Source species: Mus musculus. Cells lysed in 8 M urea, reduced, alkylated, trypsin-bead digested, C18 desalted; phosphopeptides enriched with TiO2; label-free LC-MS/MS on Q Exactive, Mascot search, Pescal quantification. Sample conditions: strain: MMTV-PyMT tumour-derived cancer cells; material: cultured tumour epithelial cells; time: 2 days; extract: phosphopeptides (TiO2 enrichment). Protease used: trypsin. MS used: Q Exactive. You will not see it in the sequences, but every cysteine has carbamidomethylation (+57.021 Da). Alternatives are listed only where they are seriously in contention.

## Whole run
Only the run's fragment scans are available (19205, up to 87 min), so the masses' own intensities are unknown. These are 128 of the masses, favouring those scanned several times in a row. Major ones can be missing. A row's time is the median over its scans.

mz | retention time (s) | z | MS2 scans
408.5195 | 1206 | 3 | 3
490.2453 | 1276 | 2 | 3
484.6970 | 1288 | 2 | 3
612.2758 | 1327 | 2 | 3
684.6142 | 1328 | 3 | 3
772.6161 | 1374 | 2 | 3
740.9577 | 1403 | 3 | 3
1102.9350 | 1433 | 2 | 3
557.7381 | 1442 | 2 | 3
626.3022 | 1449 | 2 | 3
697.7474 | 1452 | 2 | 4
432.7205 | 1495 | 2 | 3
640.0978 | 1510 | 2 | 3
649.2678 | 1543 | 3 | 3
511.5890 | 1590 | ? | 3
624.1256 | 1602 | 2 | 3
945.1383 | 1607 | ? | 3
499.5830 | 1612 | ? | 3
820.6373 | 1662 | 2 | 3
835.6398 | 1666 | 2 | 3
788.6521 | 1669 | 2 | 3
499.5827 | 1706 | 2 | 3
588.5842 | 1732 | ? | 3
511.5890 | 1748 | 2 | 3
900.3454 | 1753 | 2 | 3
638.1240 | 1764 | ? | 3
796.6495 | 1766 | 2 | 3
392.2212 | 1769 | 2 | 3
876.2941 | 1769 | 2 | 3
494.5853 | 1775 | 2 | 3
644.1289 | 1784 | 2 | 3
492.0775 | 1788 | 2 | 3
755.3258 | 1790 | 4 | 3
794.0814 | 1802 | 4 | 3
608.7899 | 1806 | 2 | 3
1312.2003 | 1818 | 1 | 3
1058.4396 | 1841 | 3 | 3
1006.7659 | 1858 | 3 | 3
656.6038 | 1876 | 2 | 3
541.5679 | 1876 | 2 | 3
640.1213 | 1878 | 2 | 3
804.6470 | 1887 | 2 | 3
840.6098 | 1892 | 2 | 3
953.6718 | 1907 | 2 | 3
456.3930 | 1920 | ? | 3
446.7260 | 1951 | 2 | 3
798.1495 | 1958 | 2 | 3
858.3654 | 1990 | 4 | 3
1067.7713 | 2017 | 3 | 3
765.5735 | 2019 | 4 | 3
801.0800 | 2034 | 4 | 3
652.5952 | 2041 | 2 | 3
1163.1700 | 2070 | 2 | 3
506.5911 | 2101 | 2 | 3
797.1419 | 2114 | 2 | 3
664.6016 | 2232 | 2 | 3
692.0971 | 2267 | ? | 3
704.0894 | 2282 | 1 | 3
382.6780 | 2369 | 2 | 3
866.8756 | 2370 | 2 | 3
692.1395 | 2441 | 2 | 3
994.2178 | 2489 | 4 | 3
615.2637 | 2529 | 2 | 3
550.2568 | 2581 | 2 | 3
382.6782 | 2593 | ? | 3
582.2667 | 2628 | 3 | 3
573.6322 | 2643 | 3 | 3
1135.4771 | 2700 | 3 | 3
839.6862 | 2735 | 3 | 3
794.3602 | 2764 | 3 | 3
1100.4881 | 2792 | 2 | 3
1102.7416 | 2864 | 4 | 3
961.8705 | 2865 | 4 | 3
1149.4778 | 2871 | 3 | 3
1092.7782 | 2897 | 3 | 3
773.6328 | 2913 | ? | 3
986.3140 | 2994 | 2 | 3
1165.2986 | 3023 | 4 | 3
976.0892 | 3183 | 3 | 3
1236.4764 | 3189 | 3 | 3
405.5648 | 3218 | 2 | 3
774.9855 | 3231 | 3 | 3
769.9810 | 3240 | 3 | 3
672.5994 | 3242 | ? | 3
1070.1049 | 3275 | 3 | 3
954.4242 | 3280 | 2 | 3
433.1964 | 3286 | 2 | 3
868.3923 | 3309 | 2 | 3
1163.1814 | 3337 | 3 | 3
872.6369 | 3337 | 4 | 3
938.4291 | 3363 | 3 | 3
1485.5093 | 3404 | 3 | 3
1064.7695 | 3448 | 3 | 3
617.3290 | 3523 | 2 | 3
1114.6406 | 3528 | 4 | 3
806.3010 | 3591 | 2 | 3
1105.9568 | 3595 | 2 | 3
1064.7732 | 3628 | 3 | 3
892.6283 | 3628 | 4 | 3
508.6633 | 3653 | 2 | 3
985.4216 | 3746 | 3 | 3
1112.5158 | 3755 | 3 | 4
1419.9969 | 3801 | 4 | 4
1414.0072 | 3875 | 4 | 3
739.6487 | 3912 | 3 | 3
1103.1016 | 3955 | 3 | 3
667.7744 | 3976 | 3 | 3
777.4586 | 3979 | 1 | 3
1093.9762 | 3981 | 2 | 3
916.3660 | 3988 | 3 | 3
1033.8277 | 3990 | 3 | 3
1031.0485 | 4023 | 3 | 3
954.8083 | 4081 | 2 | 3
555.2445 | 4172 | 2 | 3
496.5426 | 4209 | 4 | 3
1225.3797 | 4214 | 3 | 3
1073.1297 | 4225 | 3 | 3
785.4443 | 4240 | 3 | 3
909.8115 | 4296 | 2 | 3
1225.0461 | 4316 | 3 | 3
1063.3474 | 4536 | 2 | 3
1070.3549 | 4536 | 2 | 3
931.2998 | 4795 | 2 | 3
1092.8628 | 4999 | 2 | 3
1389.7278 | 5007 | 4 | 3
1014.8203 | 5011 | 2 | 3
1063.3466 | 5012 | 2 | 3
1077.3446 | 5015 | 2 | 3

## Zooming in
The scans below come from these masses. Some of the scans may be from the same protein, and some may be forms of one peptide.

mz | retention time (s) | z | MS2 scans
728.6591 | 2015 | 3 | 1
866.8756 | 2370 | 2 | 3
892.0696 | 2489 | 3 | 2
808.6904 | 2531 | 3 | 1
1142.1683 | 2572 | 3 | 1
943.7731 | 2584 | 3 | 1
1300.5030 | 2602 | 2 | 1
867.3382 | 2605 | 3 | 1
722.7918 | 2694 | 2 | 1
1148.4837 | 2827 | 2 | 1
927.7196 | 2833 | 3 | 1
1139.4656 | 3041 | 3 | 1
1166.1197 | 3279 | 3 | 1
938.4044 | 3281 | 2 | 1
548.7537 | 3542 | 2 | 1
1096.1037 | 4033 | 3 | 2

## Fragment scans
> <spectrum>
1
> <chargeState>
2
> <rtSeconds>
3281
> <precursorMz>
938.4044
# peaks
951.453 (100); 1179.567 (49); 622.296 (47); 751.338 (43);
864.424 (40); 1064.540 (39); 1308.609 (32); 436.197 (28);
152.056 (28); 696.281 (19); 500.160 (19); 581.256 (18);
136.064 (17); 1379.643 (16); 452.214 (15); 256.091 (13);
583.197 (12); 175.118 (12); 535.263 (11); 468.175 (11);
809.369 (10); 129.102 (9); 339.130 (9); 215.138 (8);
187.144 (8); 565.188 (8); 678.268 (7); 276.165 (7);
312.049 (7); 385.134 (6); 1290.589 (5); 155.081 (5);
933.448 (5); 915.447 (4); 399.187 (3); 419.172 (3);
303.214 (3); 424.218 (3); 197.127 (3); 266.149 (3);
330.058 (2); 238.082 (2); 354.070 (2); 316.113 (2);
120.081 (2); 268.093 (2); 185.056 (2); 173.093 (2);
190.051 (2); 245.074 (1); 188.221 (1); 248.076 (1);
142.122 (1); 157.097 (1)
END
Assignments: 175.118 is y1 | 187.144 is a2 | 197.127 is b2-H2O | 215.138 is b2 | 245.074 is internal-ED | 276.165 is y2 | 316.113 is internal-DAE | 354.070 is internal-S(+79.97)DA | 399.187 is b4-H3PO4 | 419.172 is y3-NH3 | 436.197 is y3 | 535.263 is y4 | 622.296 is y5 | 751.338 is y6 | 864.424 is y7 | 933.448 is y8-H2O | 951.453 is y8 | 1064.540 is y9 | 1179.567 is y10 | 1290.589 is y11-H2O | 1308.609 is y11 | 1379.643 is y12
Match: LTS(+79.97)DAEDLSLESVCTR [90%]; else LT(+79.97)SDAEDLSLESVCTR [5%]
The peaks do not settle the modification site.
Protein: Bromodomain and WD repeat-containing protein 1 (Brwd1, Q921C3)

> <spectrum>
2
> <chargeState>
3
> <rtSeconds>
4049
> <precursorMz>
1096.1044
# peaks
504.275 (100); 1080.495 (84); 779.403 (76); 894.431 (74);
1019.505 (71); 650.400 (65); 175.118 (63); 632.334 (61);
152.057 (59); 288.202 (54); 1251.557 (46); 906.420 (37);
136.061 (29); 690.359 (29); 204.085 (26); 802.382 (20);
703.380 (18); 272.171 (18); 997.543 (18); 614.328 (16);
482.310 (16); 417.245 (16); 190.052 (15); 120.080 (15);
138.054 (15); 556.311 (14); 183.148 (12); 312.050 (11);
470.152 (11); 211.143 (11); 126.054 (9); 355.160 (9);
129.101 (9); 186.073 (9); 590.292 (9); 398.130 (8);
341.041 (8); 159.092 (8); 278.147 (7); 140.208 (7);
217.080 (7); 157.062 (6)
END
Assignments: 120.080 is imm F | 175.118 is y1 | 183.148 is a2 | 211.143 is b2 | 217.080 is internal-DT | 288.202 is y2 | 417.245 is y3 | 504.275 is y4 | 556.311 is b5 | 590.292 is internal-PPTFF | 614.328 is y5-H2O | 632.334 is y5 | 703.380 is b6 | 779.403 is y6 | 894.431 is y7 | 1019.505 is b9 | 1080.495 is y9 | 1251.557 is y11
Match: LPPTFFCGVCS(+79.97)DTDEDNGNGEDFQSELR [50%]; else LPPTFFCGVCSDT(+79.97)DEDNGNGEDFQSELR [35%]
The peaks do not settle the modification site.
Protein: E3 SUMO-protein ligase RanBP2 (Ranbp2, Q9ERU9)

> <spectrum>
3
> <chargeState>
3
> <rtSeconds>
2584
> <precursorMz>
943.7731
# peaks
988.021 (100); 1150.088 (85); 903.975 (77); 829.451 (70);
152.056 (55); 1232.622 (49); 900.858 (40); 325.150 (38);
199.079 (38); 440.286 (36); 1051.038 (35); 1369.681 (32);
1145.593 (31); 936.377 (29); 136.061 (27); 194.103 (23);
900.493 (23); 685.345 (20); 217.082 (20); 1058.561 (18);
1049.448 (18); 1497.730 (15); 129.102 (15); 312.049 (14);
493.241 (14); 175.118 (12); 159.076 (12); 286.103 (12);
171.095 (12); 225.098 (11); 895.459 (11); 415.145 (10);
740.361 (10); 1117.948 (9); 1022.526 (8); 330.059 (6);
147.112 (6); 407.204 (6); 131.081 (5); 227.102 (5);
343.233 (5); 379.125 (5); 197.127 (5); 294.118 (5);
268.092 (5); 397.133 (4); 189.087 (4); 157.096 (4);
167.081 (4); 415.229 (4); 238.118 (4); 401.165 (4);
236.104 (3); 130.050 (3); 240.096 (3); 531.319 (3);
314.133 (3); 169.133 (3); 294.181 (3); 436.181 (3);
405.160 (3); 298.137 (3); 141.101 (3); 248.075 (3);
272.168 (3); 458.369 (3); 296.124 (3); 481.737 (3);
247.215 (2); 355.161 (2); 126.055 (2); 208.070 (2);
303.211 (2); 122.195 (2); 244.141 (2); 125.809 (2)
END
Assignments: 131.081 is internal-TG-CO | 159.076 is internal-TG | 169.133 is internal-PV-CO | 175.118 is y1 | 189.087 is a2 | 197.127 is internal-PV | 217.082 is b2 | 225.098 is internal-HS | 227.102 is internal-EP | 286.103 is b3-H2O | 296.124 is internal-SEP-H2O | 314.133 is internal-SEP | 401.165 is internal-SSEP | 415.145 is b4-H2O | 415.229 is y8++ | 531.319 is y5 | 685.345 is y14++ | 740.361 is y15-H2O++ | 829.451 is y8 | 895.459 is y18-NH3++ | 900.493 is y9 | 903.975 is y18++ | 988.021 is y20++ | 1022.526 is y21-H3PO4++ | 1049.448 is b21++ | 1051.038 is y22-H3PO4++ | 1058.561 is y11 | 1145.593 is y12 | 1150.088 is y24-H3PO4++ | 1232.622 is y13 | 1369.681 is y14 | 1497.730 is y15
Match: ESSEPTGS(+79.97)PAPVIQHSSASAPSNGLSVR [99%]
Protein: Cyclic AMP-dependent transcription factor ATF-7 (Atf7, Q3TZR9)

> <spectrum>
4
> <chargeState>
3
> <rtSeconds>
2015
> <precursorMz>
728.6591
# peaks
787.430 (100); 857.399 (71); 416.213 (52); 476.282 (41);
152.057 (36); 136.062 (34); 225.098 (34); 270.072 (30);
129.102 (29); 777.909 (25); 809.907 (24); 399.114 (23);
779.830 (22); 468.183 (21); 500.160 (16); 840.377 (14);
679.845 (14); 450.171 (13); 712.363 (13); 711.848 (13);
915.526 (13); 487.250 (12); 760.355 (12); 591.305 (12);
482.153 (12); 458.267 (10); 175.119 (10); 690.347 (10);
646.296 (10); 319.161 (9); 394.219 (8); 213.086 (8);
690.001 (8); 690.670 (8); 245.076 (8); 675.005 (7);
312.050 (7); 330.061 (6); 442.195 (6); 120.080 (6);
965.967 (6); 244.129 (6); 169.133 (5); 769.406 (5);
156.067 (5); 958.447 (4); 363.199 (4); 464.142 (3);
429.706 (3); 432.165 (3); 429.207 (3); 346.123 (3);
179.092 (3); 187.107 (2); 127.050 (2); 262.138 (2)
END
Assignments: 175.119 is y1 | 225.098 is b2 | 244.129 is internal-VSG | 363.199 is y3 | 394.219 is y7++ | 458.267 is y8++ | 468.183 is b5-H3PO4 | 476.282 is y4 | 591.305 is y5 | 679.845 is y13-CH4SO++ | 711.848 is y13++ | 777.909 is y15-CH4SO++ | 787.430 is y7 | 809.907 is y15++ | 915.526 is y8
Match: HSSSS(+79.97)PVSGTM(+15.99)DKPVDLSTR [60%]; else HSSS(+79.97)SPVSGTM(+15.99)DKPVDLSTR [15%]; else HSS(+79.97)SSPVSGTM(+15.99)DKPVDLSTR [15%]
The peaks do not settle the modification site.
Protein: E3 SUMO-protein ligase RanBP2 (Ranbp2, Q9ERU9)

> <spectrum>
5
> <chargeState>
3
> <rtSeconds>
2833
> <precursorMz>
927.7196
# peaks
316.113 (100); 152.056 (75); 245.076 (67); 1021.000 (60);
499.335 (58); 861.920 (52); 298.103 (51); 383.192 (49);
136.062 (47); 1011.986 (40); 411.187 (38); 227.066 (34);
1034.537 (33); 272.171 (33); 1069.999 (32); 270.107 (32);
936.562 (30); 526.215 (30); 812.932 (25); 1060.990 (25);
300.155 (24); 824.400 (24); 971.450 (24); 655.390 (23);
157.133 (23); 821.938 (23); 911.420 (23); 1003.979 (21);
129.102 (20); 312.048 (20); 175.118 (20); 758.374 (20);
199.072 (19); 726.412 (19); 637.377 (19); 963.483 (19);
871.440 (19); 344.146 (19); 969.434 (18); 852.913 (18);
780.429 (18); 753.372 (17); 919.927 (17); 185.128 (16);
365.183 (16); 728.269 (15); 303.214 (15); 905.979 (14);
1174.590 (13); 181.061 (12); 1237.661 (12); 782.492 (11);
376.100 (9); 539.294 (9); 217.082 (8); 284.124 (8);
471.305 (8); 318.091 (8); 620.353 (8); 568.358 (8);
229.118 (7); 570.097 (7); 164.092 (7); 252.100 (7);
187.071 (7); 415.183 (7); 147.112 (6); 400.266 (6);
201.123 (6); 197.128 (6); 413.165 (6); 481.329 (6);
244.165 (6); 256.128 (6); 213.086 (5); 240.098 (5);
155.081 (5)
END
Assignments: 129.102 is y1-H2O | 147.112 is y1 | 217.082 is a2 | 227.066 is b2-H2O | 245.076 is b2 | 298.103 is b3-H2O | 300.155 is internal-DAL | 303.214 is y2 | 316.113 is b3 | 318.091 is internal-DDS | 344.146 is internal-LDD | 376.100 is internal-HAS(+79.97) | 411.187 is b4-H2O | 415.183 is internal-DALD | 499.335 is y4 | 526.215 is b5-H2O | 568.358 is y5-H3PO4 | 655.390 is y6-H3PO4 | 728.269 is b7-H2O | 753.372 is y6 | 824.400 is y7 | 936.562 is y9-H3PO4 | 1034.537 is y9 | 1174.590 is y11-H3PO4
Match: EDALDDSVSSSS(+79.97)VHAS(+79.97)PLASS(+79.97)PVRK [40%]; else EDALDDSVS(+79.97)SSSVHAS(+79.97)PLASS(+79.97)PVRK [20%]; else EDALDDSVSS(+79.97)SSVHAS(+79.97)PLASS(+79.97)PVRK [15%]; else EDALDDSVSSS(+79.97)SVHAS(+79.97)PLASS(+79.97)PVRK [15%]
The peaks do not settle the modification site.
Protein: E3 SUMO-protein ligase RanBP2 (Ranbp2, Q9ERU9)

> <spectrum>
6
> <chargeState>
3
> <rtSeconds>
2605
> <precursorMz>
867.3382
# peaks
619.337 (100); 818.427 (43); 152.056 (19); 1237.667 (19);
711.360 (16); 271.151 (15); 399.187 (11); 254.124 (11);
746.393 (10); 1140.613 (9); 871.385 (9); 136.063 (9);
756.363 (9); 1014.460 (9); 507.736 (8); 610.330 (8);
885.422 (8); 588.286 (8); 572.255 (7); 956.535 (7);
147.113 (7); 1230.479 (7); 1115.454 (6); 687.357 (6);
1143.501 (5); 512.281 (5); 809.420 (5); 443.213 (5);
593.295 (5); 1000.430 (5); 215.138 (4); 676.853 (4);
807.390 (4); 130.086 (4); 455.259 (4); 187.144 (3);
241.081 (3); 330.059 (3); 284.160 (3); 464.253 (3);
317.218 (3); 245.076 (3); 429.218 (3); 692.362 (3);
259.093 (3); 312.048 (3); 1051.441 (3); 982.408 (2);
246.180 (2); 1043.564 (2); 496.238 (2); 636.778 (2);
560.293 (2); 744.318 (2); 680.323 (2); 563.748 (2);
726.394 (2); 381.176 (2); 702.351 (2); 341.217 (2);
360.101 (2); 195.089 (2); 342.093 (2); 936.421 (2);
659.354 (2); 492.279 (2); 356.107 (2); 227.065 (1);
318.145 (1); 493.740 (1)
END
Assignments: 130.086 is y1-NH3 | 147.113 is y1 | 246.180 is y2 | 254.124 is b2-NH3 | 271.151 is b2 | 317.218 is y3 | 318.145 is internal-PGY | 342.093 is internal-EDD-H2O | 360.101 is internal-EDD | 443.213 is b8-H3PO4++ | 464.253 is y4 | 507.736 is b9-H3PO4++ | 560.293 is a5 | 572.255 is b10-H3PO4++ | 588.286 is b5 | 593.295 is y5 | 636.778 is b11-H3PO4++ | 687.357 is b6 | 692.362 is y6-CH4SO | 756.363 is y6 | 807.390 is y7-CH4SO | 871.385 is y7 | 885.422 is b8-H3PO4 | 982.408 is y8-H2O | 1000.430 is y8 | 1014.460 is b9-H3PO4 | 1115.454 is y9 | 1143.501 is b10-H3PO4 | 1230.479 is y10
Match: NRPGYVS(+79.97)EEEEDDEDYEM(+15.99)AVK [99%]
Protein: E3 SUMO-protein ligase RanBP2 (Ranbp2, Q9ERU9)

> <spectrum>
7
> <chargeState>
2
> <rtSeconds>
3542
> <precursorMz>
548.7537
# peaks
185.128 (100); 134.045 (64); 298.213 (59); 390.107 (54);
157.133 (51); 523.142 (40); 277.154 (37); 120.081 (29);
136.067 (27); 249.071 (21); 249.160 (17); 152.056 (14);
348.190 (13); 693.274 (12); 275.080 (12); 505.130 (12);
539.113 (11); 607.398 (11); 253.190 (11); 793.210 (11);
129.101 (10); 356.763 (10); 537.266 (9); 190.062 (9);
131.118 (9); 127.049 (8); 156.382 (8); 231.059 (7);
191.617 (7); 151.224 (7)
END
Assignments: 134.045 is y1 | 157.133 is a2 | 185.128 is b2 | 231.059 is y2-H2O | 249.071 is y2 | 249.160 is internal-LY-CO | 275.080 is internal-CGG | 277.154 is internal-LY | 298.213 is b3 | 390.107 is internal-CGGD | 505.130 is y5-H2O | 523.142 is y5
Match: ALLYLCGGDD [80%]; else something else [20%]
Protein: Annexin A2 (Anxa2, P07356), if the peptide is right

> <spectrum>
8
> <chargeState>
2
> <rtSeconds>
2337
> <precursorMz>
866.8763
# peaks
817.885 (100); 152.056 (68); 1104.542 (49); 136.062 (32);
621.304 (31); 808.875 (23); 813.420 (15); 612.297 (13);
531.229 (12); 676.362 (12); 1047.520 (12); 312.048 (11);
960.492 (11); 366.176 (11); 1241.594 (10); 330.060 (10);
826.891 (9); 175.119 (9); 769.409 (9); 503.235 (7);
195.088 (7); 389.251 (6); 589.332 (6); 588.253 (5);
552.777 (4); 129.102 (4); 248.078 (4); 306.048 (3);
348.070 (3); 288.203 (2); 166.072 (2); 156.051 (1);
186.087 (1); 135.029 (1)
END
Assignments: 175.119 is y1 | 195.088 is internal-HG | 288.203 is y2 | 389.251 is y3 | 531.229 is b5-H3PO4 | 552.777 is y10++ | 588.253 is b6-H3PO4 | 589.332 is y5 | 612.297 is y11-H2O++ | 621.304 is y11++ | 676.362 is y6 | 813.420 is y7 | 817.885 is precursor-H3PO4++ | 960.492 is y8 | 1047.520 is y9 | 1104.542 is y10 | 1241.594 is y11
Match: (-17.03)-QNS(+79.97)VHGSFHSAETLR [99%]
Protein: BMP-2-inducible protein kinase (Bmp2k, Q91Z96)

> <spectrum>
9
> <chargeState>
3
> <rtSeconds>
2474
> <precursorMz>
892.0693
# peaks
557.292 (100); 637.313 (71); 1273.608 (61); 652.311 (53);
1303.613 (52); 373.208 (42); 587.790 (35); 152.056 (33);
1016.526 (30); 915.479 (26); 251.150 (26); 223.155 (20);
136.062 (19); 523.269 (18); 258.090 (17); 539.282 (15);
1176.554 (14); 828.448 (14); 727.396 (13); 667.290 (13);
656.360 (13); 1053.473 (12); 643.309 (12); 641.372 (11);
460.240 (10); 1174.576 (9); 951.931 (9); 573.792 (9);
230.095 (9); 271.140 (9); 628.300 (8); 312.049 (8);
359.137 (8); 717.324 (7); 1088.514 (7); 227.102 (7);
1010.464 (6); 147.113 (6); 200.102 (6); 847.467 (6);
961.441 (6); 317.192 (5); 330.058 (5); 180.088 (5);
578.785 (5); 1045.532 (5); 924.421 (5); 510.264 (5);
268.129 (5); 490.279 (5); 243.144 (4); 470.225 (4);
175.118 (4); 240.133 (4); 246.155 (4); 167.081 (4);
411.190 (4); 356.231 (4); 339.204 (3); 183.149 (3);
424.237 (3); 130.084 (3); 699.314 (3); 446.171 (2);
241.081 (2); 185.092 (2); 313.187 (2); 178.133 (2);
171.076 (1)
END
Assignments: 130.084 is y1-NH3 | 147.113 is y1 | 167.081 is internal-PS-H2O | 185.092 is internal-PS | 223.155 is a2 | 227.102 is internal-EP | 230.095 is internal-PC-CO | 251.150 is b2 | 258.090 is internal-PC | 359.137 is internal-PCT | 373.208 is y3 | 411.190 is internal-PSPE | 424.237 is b7++ | 446.171 is internal-PCTS | 460.240 is y4 | 490.279 is b4-H2O | 523.269 is b9-H3PO4++ | 539.282 is y5-H2O | 557.292 is y5 | 587.790 is b10-H3PO4++ | 628.300 is y12-H2O++ | 637.313 is y12++ | 652.311 is b11-H3PO4++ | 656.360 is y6 | 727.396 is y7 | 828.448 is y8 | 847.467 is b7 | 915.479 is y9 | 1010.464 is b18-H3PO4++ | 1016.526 is y10 | 1045.532 is b9-H3PO4 | 1174.576 is b10-H3PO4 | 1176.554 is y11 | 1273.608 is y12 | 1303.613 is b11-H3PO4
Match: HIKEEPLS(+79.97)EEEPCTSTAVPSPEK [99%]
Protein: Nucleolar protein 58 (Nop58, Q6DFW4)

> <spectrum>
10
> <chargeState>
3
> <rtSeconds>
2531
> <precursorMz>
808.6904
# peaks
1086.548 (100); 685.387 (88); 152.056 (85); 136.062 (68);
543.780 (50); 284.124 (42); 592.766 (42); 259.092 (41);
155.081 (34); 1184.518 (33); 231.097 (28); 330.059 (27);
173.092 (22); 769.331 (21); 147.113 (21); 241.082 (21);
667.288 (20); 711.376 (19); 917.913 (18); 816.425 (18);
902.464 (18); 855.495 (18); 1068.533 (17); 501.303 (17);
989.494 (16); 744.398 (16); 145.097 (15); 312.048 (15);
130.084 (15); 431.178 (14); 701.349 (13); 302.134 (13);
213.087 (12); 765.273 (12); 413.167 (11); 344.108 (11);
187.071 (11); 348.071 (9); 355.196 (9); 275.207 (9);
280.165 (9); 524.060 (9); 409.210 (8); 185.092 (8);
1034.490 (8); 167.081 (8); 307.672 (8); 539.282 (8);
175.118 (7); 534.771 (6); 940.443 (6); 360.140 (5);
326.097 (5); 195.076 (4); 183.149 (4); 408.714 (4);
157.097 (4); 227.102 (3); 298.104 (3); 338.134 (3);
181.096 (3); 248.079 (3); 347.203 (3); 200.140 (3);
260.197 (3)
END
Assignments: 130.084 is y1-NH3 | 147.113 is y1 | 231.097 is a2 | 241.082 is b2-H2O | 259.092 is b2 | 275.207 is y2 | 338.134 is b3-H2O | 355.196 is internal-PEK | 501.303 is y4 | 539.282 is internal-PSPEK | 667.288 is b6-H3PO4 | 685.387 is y6 | 701.349 is y13++ | 765.273 is b6 | 855.495 is y8 | 1034.490 is y19-H3PO4++
Match: EEPLS(+79.97)EEEPCTSTAVPSPEKK [85%]; else something else [15%]
Protein: Nucleolar protein 58 (Nop58, Q6DFW4)

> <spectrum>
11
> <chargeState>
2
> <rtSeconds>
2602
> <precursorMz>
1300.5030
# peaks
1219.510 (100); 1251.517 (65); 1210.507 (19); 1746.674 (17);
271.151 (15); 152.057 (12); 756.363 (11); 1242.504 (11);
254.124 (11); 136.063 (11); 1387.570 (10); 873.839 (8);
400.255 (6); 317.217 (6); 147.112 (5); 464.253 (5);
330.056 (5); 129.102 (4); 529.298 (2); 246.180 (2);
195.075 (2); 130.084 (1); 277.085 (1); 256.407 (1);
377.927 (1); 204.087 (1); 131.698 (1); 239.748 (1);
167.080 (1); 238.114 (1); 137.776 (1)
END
Same neutral mass as scan 6, at another charge and at about the same time. The peaks in common include that scan's b2, y1, y2, y3, y4 and y6.
Assignments: 129.102 is y1-H2O | 130.084 is y1-NH3 | 147.112 is y1 | 246.180 is y2 | 254.124 is b2-NH3 | 271.151 is b2 | 277.085 is internal-EM(+15.99) | 317.217 is y3 | 400.255 is y4-CH4SO | 464.253 is y4 | 529.298 is y5-CH4SO | 756.363 is y6 | 873.839 is y14++ | 1251.517 is precursor-H3PO4++ | 1387.570 is b12-H3PO4 | 1746.674 is y14
Match: NRPGYVS(+79.97)EEEEDDEDYEM(+15.99)AVK [85%]; else something else [15%]
Protein: E3 SUMO-protein ligase RanBP2 (Ranbp2, Q9ERU9)

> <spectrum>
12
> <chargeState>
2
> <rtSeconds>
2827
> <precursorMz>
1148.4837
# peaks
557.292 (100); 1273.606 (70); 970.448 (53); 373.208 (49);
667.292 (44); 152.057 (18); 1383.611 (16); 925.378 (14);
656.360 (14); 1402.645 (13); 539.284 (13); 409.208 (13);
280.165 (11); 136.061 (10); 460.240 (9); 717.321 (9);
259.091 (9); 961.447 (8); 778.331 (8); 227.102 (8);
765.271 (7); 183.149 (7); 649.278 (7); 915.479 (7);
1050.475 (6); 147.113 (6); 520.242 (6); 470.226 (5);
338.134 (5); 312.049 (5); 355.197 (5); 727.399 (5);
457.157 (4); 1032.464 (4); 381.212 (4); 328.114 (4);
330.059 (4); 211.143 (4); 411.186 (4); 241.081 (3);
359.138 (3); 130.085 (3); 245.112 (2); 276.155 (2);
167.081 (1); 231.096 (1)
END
Against scan 10, this peptide measures about 128.10 Da lighter. Recurring here: scan 10's b2, b6 and y1. Moved by the same mass: that scan's y4 to 373.208 (y3 here), y6 to 557.292 (y5 here), y8 to 727.399 (y7 here).
Assignments: 130.085 is y1-NH3 | 147.113 is y1 | 183.149 is internal-PL-CO | 211.143 is internal-PL | 227.102 is internal-EP | 231.096 is a2 | 241.081 is b2-H2O | 259.091 is b2 | 276.155 is y2 | 338.134 is b3-H2O | 355.197 is y3-H2O | 359.138 is internal-PCT | 373.208 is y3 | 381.212 is internal-VPSP | 411.186 is internal-PSPE | 460.240 is y4 | 539.284 is y5-H2O | 557.292 is y5 | 656.360 is y6 | 667.292 is b6-H3PO4 | 727.399 is y7 | 765.271 is b6 | 915.479 is y9 | 925.378 is b8-H3PO4 | 970.448 is y18-H3PO4++ | 1273.606 is y12 | 1402.645 is y13
Match: EEPLS(+79.97)EEEPCTSTAVPSPEK [99%]
Protein: Nucleolar protein 58 (Nop58, Q6DFW4)

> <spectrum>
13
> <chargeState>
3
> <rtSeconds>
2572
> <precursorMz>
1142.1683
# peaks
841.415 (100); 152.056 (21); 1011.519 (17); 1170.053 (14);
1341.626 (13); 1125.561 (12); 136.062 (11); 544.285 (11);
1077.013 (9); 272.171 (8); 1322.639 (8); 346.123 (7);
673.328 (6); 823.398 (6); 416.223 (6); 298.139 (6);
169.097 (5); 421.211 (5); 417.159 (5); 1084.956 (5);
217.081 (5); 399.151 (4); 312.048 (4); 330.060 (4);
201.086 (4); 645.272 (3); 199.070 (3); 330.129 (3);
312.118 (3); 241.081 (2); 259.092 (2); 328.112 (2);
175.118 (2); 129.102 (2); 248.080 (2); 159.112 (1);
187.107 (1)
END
Assignments: 159.112 is a2 | 169.097 is b2-H2O | 175.118 is y1 | 187.107 is b2 | 199.070 is internal-SE-H2O | 201.086 is internal-EA | 217.081 is internal-SE | 241.081 is internal-EE-H2O | 259.092 is internal-EE | 272.171 is y2 | 298.139 is b3-H2O | 312.118 is internal-EEA-H2O | 328.112 is internal-SEE-H2O | 330.129 is internal-EEA | 346.123 is internal-SEE | 416.223 is y4 | 417.159 is internal-SEEA | 421.211 is y8++ | 544.285 is y5 | 645.272 is b6 | 673.328 is y6 | 823.398 is y8-H2O | 841.415 is y8 | 1011.519 is y10 | 1077.013 is y21-H3PO4++ | 1125.561 is y11 | 1170.053 is y22-H3PO4++ | 1322.639 is y13-H3PO4 | 1341.626 is y25-H3PO4++
Match: VSEEAESQQWDTSKGDQVS(+79.97)QNGLPAEQGSPR [75%]; else VSEEAESQQWDTS(+79.97)KGDQVSQNGLPAEQGSPR [10%]; else VSEEAESQQWDT(+79.97)SKGDQVSQNGLPAEQGSPR [5%]
The peaks do not settle the modification site.
Protein: Spectrin beta chain, non-erythrocytic 1 (Sptbn1, Q62261)

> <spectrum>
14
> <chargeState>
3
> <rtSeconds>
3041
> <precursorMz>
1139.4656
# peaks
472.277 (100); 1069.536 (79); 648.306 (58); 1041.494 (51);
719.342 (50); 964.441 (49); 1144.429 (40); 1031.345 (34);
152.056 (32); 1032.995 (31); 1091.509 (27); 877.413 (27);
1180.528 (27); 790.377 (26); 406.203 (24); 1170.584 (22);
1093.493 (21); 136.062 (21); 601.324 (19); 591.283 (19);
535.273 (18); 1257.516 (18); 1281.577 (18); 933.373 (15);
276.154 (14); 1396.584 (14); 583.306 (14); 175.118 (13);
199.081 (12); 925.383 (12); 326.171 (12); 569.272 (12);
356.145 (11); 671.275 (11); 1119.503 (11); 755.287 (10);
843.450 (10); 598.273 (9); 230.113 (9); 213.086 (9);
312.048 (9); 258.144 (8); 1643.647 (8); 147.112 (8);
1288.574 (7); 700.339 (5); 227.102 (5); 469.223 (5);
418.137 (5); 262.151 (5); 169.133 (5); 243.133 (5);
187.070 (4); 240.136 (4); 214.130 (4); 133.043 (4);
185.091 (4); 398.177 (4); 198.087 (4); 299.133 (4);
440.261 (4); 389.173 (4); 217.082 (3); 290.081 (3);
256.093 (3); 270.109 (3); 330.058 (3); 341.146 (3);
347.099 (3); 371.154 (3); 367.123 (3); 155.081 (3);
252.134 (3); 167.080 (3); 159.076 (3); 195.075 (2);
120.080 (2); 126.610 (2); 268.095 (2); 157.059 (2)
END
Assignments: 120.080 is imm F | 133.043 is imm C(cam) | 159.076 is internal-AS | 175.118 is y1 | 187.070 is internal-DA | 214.130 is b2 | 217.082 is internal-DT | 230.113 is internal-TQ | 243.133 is internal-LE | 262.151 is y2 | 389.173 is y4-NH3 | 398.177 is b4-H3PO4 | 406.203 is y4 | 591.283 is y6 | 648.306 is y7 | 671.275 is b7-H3PO4 | 719.342 is y8 | 790.377 is y9 | 877.413 is y10 | 933.373 is b9-H3PO4 | 964.441 is y11 | 1031.345 is b9 | 1093.493 is y12 | 1144.429 is b10 | 1180.528 is y13 | 1257.516 is b11 | 1281.577 is y14 | 1288.574 is b12-H3PO4 | 1396.584 is y15 | 1643.647 is y17
Match: RGS(+79.97)DASDFDLLETQSACSDTSESSAAGGQGSSR [75%]; else RGSDAS(+79.97)DFDLLETQSACSDTSESSAAGGQGSSR [20%]
The peaks do not settle the modification site.
Protein: Microtubule-actin cross-linking factor 1, isoforms 1/2/3/4 (Macf1, Q9QXZ0)

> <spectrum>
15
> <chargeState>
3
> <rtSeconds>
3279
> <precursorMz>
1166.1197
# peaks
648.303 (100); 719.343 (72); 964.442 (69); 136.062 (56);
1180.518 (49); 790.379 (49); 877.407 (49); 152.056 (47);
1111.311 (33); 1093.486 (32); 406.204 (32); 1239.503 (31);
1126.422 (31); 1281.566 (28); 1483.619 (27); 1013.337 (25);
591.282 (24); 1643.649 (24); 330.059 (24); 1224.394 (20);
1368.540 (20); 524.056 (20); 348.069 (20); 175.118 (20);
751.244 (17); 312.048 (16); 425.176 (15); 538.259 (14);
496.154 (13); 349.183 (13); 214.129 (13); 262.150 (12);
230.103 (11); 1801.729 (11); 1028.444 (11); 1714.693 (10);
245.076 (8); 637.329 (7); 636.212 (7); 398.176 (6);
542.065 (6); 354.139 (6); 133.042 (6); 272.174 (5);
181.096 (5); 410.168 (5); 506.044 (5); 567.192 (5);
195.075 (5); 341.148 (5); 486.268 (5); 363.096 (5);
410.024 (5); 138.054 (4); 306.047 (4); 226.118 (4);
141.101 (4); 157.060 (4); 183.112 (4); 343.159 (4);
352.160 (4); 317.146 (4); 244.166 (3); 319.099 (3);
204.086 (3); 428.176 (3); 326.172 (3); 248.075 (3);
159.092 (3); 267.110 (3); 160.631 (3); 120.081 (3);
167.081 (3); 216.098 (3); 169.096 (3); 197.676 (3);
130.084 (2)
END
Assignments: 120.081 is imm F | 133.042 is imm C(cam) | 175.118 is y1 | 214.129 is b2 | 216.098 is internal-QS | 262.150 is y2 | 317.146 is internal-TQS | 349.183 is y3 | 363.096 is internal-CSD | 398.176 is b4-H3PO4 | 406.204 is y4 | 496.154 is b4 | 567.192 is b5 | 591.282 is y6 | 636.212 is b6-H3PO4 | 648.303 is y7 | 719.343 is y8 | 751.244 is b7-H3PO4 | 790.379 is y9 | 877.407 is y10 | 964.442 is y11 | 1013.337 is b9-H3PO4 | 1093.486 is y12 | 1111.311 is b9 | 1126.422 is b10-H3PO4 | 1180.518 is y13 | 1224.394 is b10 | 1239.503 is b11-H3PO4 | 1281.566 is y14 | 1368.540 is b12-H3PO4 | 1483.619 is y16 | 1643.649 is y17 | 1714.693 is y18 | 1801.729 is y19
Match: RGS(+79.97)DAS(+79.97)DFDLLETQSACSDTSESSAAGGQGSSR [99%]
Protein: Microtubule-actin cross-linking factor 1, isoforms 1/2/3/4 (Macf1, Q9QXZ0)

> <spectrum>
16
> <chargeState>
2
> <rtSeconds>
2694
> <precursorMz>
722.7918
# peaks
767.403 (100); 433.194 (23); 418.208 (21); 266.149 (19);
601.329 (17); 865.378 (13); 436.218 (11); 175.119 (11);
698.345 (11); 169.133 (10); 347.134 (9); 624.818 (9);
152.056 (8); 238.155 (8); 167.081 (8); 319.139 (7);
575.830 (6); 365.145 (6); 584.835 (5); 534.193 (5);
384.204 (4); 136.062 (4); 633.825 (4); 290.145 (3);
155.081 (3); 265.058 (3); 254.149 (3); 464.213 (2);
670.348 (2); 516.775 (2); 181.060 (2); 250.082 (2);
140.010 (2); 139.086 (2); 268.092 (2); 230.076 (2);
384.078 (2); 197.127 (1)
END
Assignments: 169.133 is internal-PV-CO | 175.119 is y1 | 197.127 is internal-PV | 265.058 is internal-S(+79.97)P | 290.145 is y2 | 384.078 is b3 | 384.204 is y7-H3PO4++ | 433.194 is y7++ | 601.329 is y5 | 670.348 is y6-H3PO4 | 767.403 is y7-H3PO4 | 865.378 is y7
Match: ESS(+79.97)PVPS(+79.97)PTLDR [70%]; else ES(+79.97)SPVPS(+79.97)PTLDR [30%]
The peaks do not settle the modification site.
Protein: Spectrin beta chain, non-erythrocytic 1 (Sptbn1, Q62261)

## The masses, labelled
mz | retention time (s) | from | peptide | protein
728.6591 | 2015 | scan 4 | HSSSS(+79.97)PVSGTM(+15.99)DKPVDLSTR (site uncertain) | Ranbp2
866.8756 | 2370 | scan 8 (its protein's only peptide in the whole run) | (-17.03)-QNS(+79.97)VHGSFHSAETLR | Bmp2k (rests on one peptide)
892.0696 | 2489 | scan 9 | HIKEEPLS(+79.97)EEEPCTSTAVPSPEK | Nop58
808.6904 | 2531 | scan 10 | EEPLS(+79.97)EEEPCTSTAVPSPEKK | Nop58
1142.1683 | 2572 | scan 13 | VSEEAESQQWDTSKGDQVS(+79.97)QNGLPAEQGSPR (site uncertain) | Sptbn1
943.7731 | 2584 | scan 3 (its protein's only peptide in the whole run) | ESSEPTGS(+79.97)PAPVIQHSSASAPSNGLSVR | Atf7 (rests on one peptide)
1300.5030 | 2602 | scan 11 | NRPGYVS(+79.97)EEEEDDEDYEM(+15.99)AVK | Ranbp2
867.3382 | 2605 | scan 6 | NRPGYVS(+79.97)EEEEDDEDYEM(+15.99)AVK | Ranbp2
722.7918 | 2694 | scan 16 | ESS(+79.97)PVPS(+79.97)PTLDR (site uncertain) | Sptbn1
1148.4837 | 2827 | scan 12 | EEPLS(+79.97)EEEPCTSTAVPSPEK | Nop58
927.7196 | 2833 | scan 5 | EDALDDSVSSSS(+79.97)VHAS(+79.97)PLASS(+79.97)PVRK (site uncertain) | Ranbp2
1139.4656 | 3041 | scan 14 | RGS(+79.97)DASDFDLLETQSACSDTSESSAAGGQGSSR (site uncertain) | Macf1
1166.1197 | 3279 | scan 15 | RGS(+79.97)DAS(+79.97)DFDLLETQSACSDTSESSAAGGQGSSR | Macf1
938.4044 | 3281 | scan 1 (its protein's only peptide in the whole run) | LTS(+79.97)DAEDLSLESVCTR (site uncertain) | Brwd1 (rests on one peptide)
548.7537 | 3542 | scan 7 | ALLYLCGGDD (uncertain) | Anxa2, if the peptide is right
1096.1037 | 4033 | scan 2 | LPPTFFCGVCS(+79.97)DTDEDNGNGEDFQSELR (site uncertain) | Ranbp2

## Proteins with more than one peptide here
- Scans 2, 4, 5, 6 and 11: 4 peptides of E3 SUMO-protein ligase RanBP2 (Ranbp2, Q9ERU9). These scans cover residues 2068-2092, 2499-2519, 2566-2593 and 2637-2656 of its 3053 residues.
- Scans 9, 10 and 12: 3 peptides of Nucleolar protein 58 (Nop58, Q6DFW4). These scans cover residues 502-525 of its 536 residues.
- Scans 13 and 16: 2 peptides of Spectrin beta chain, non-erythrocytic 1 (Sptbn1, Q62261). These scans cover residues 2109-2139 and 2162-2173 of its 2363 residues.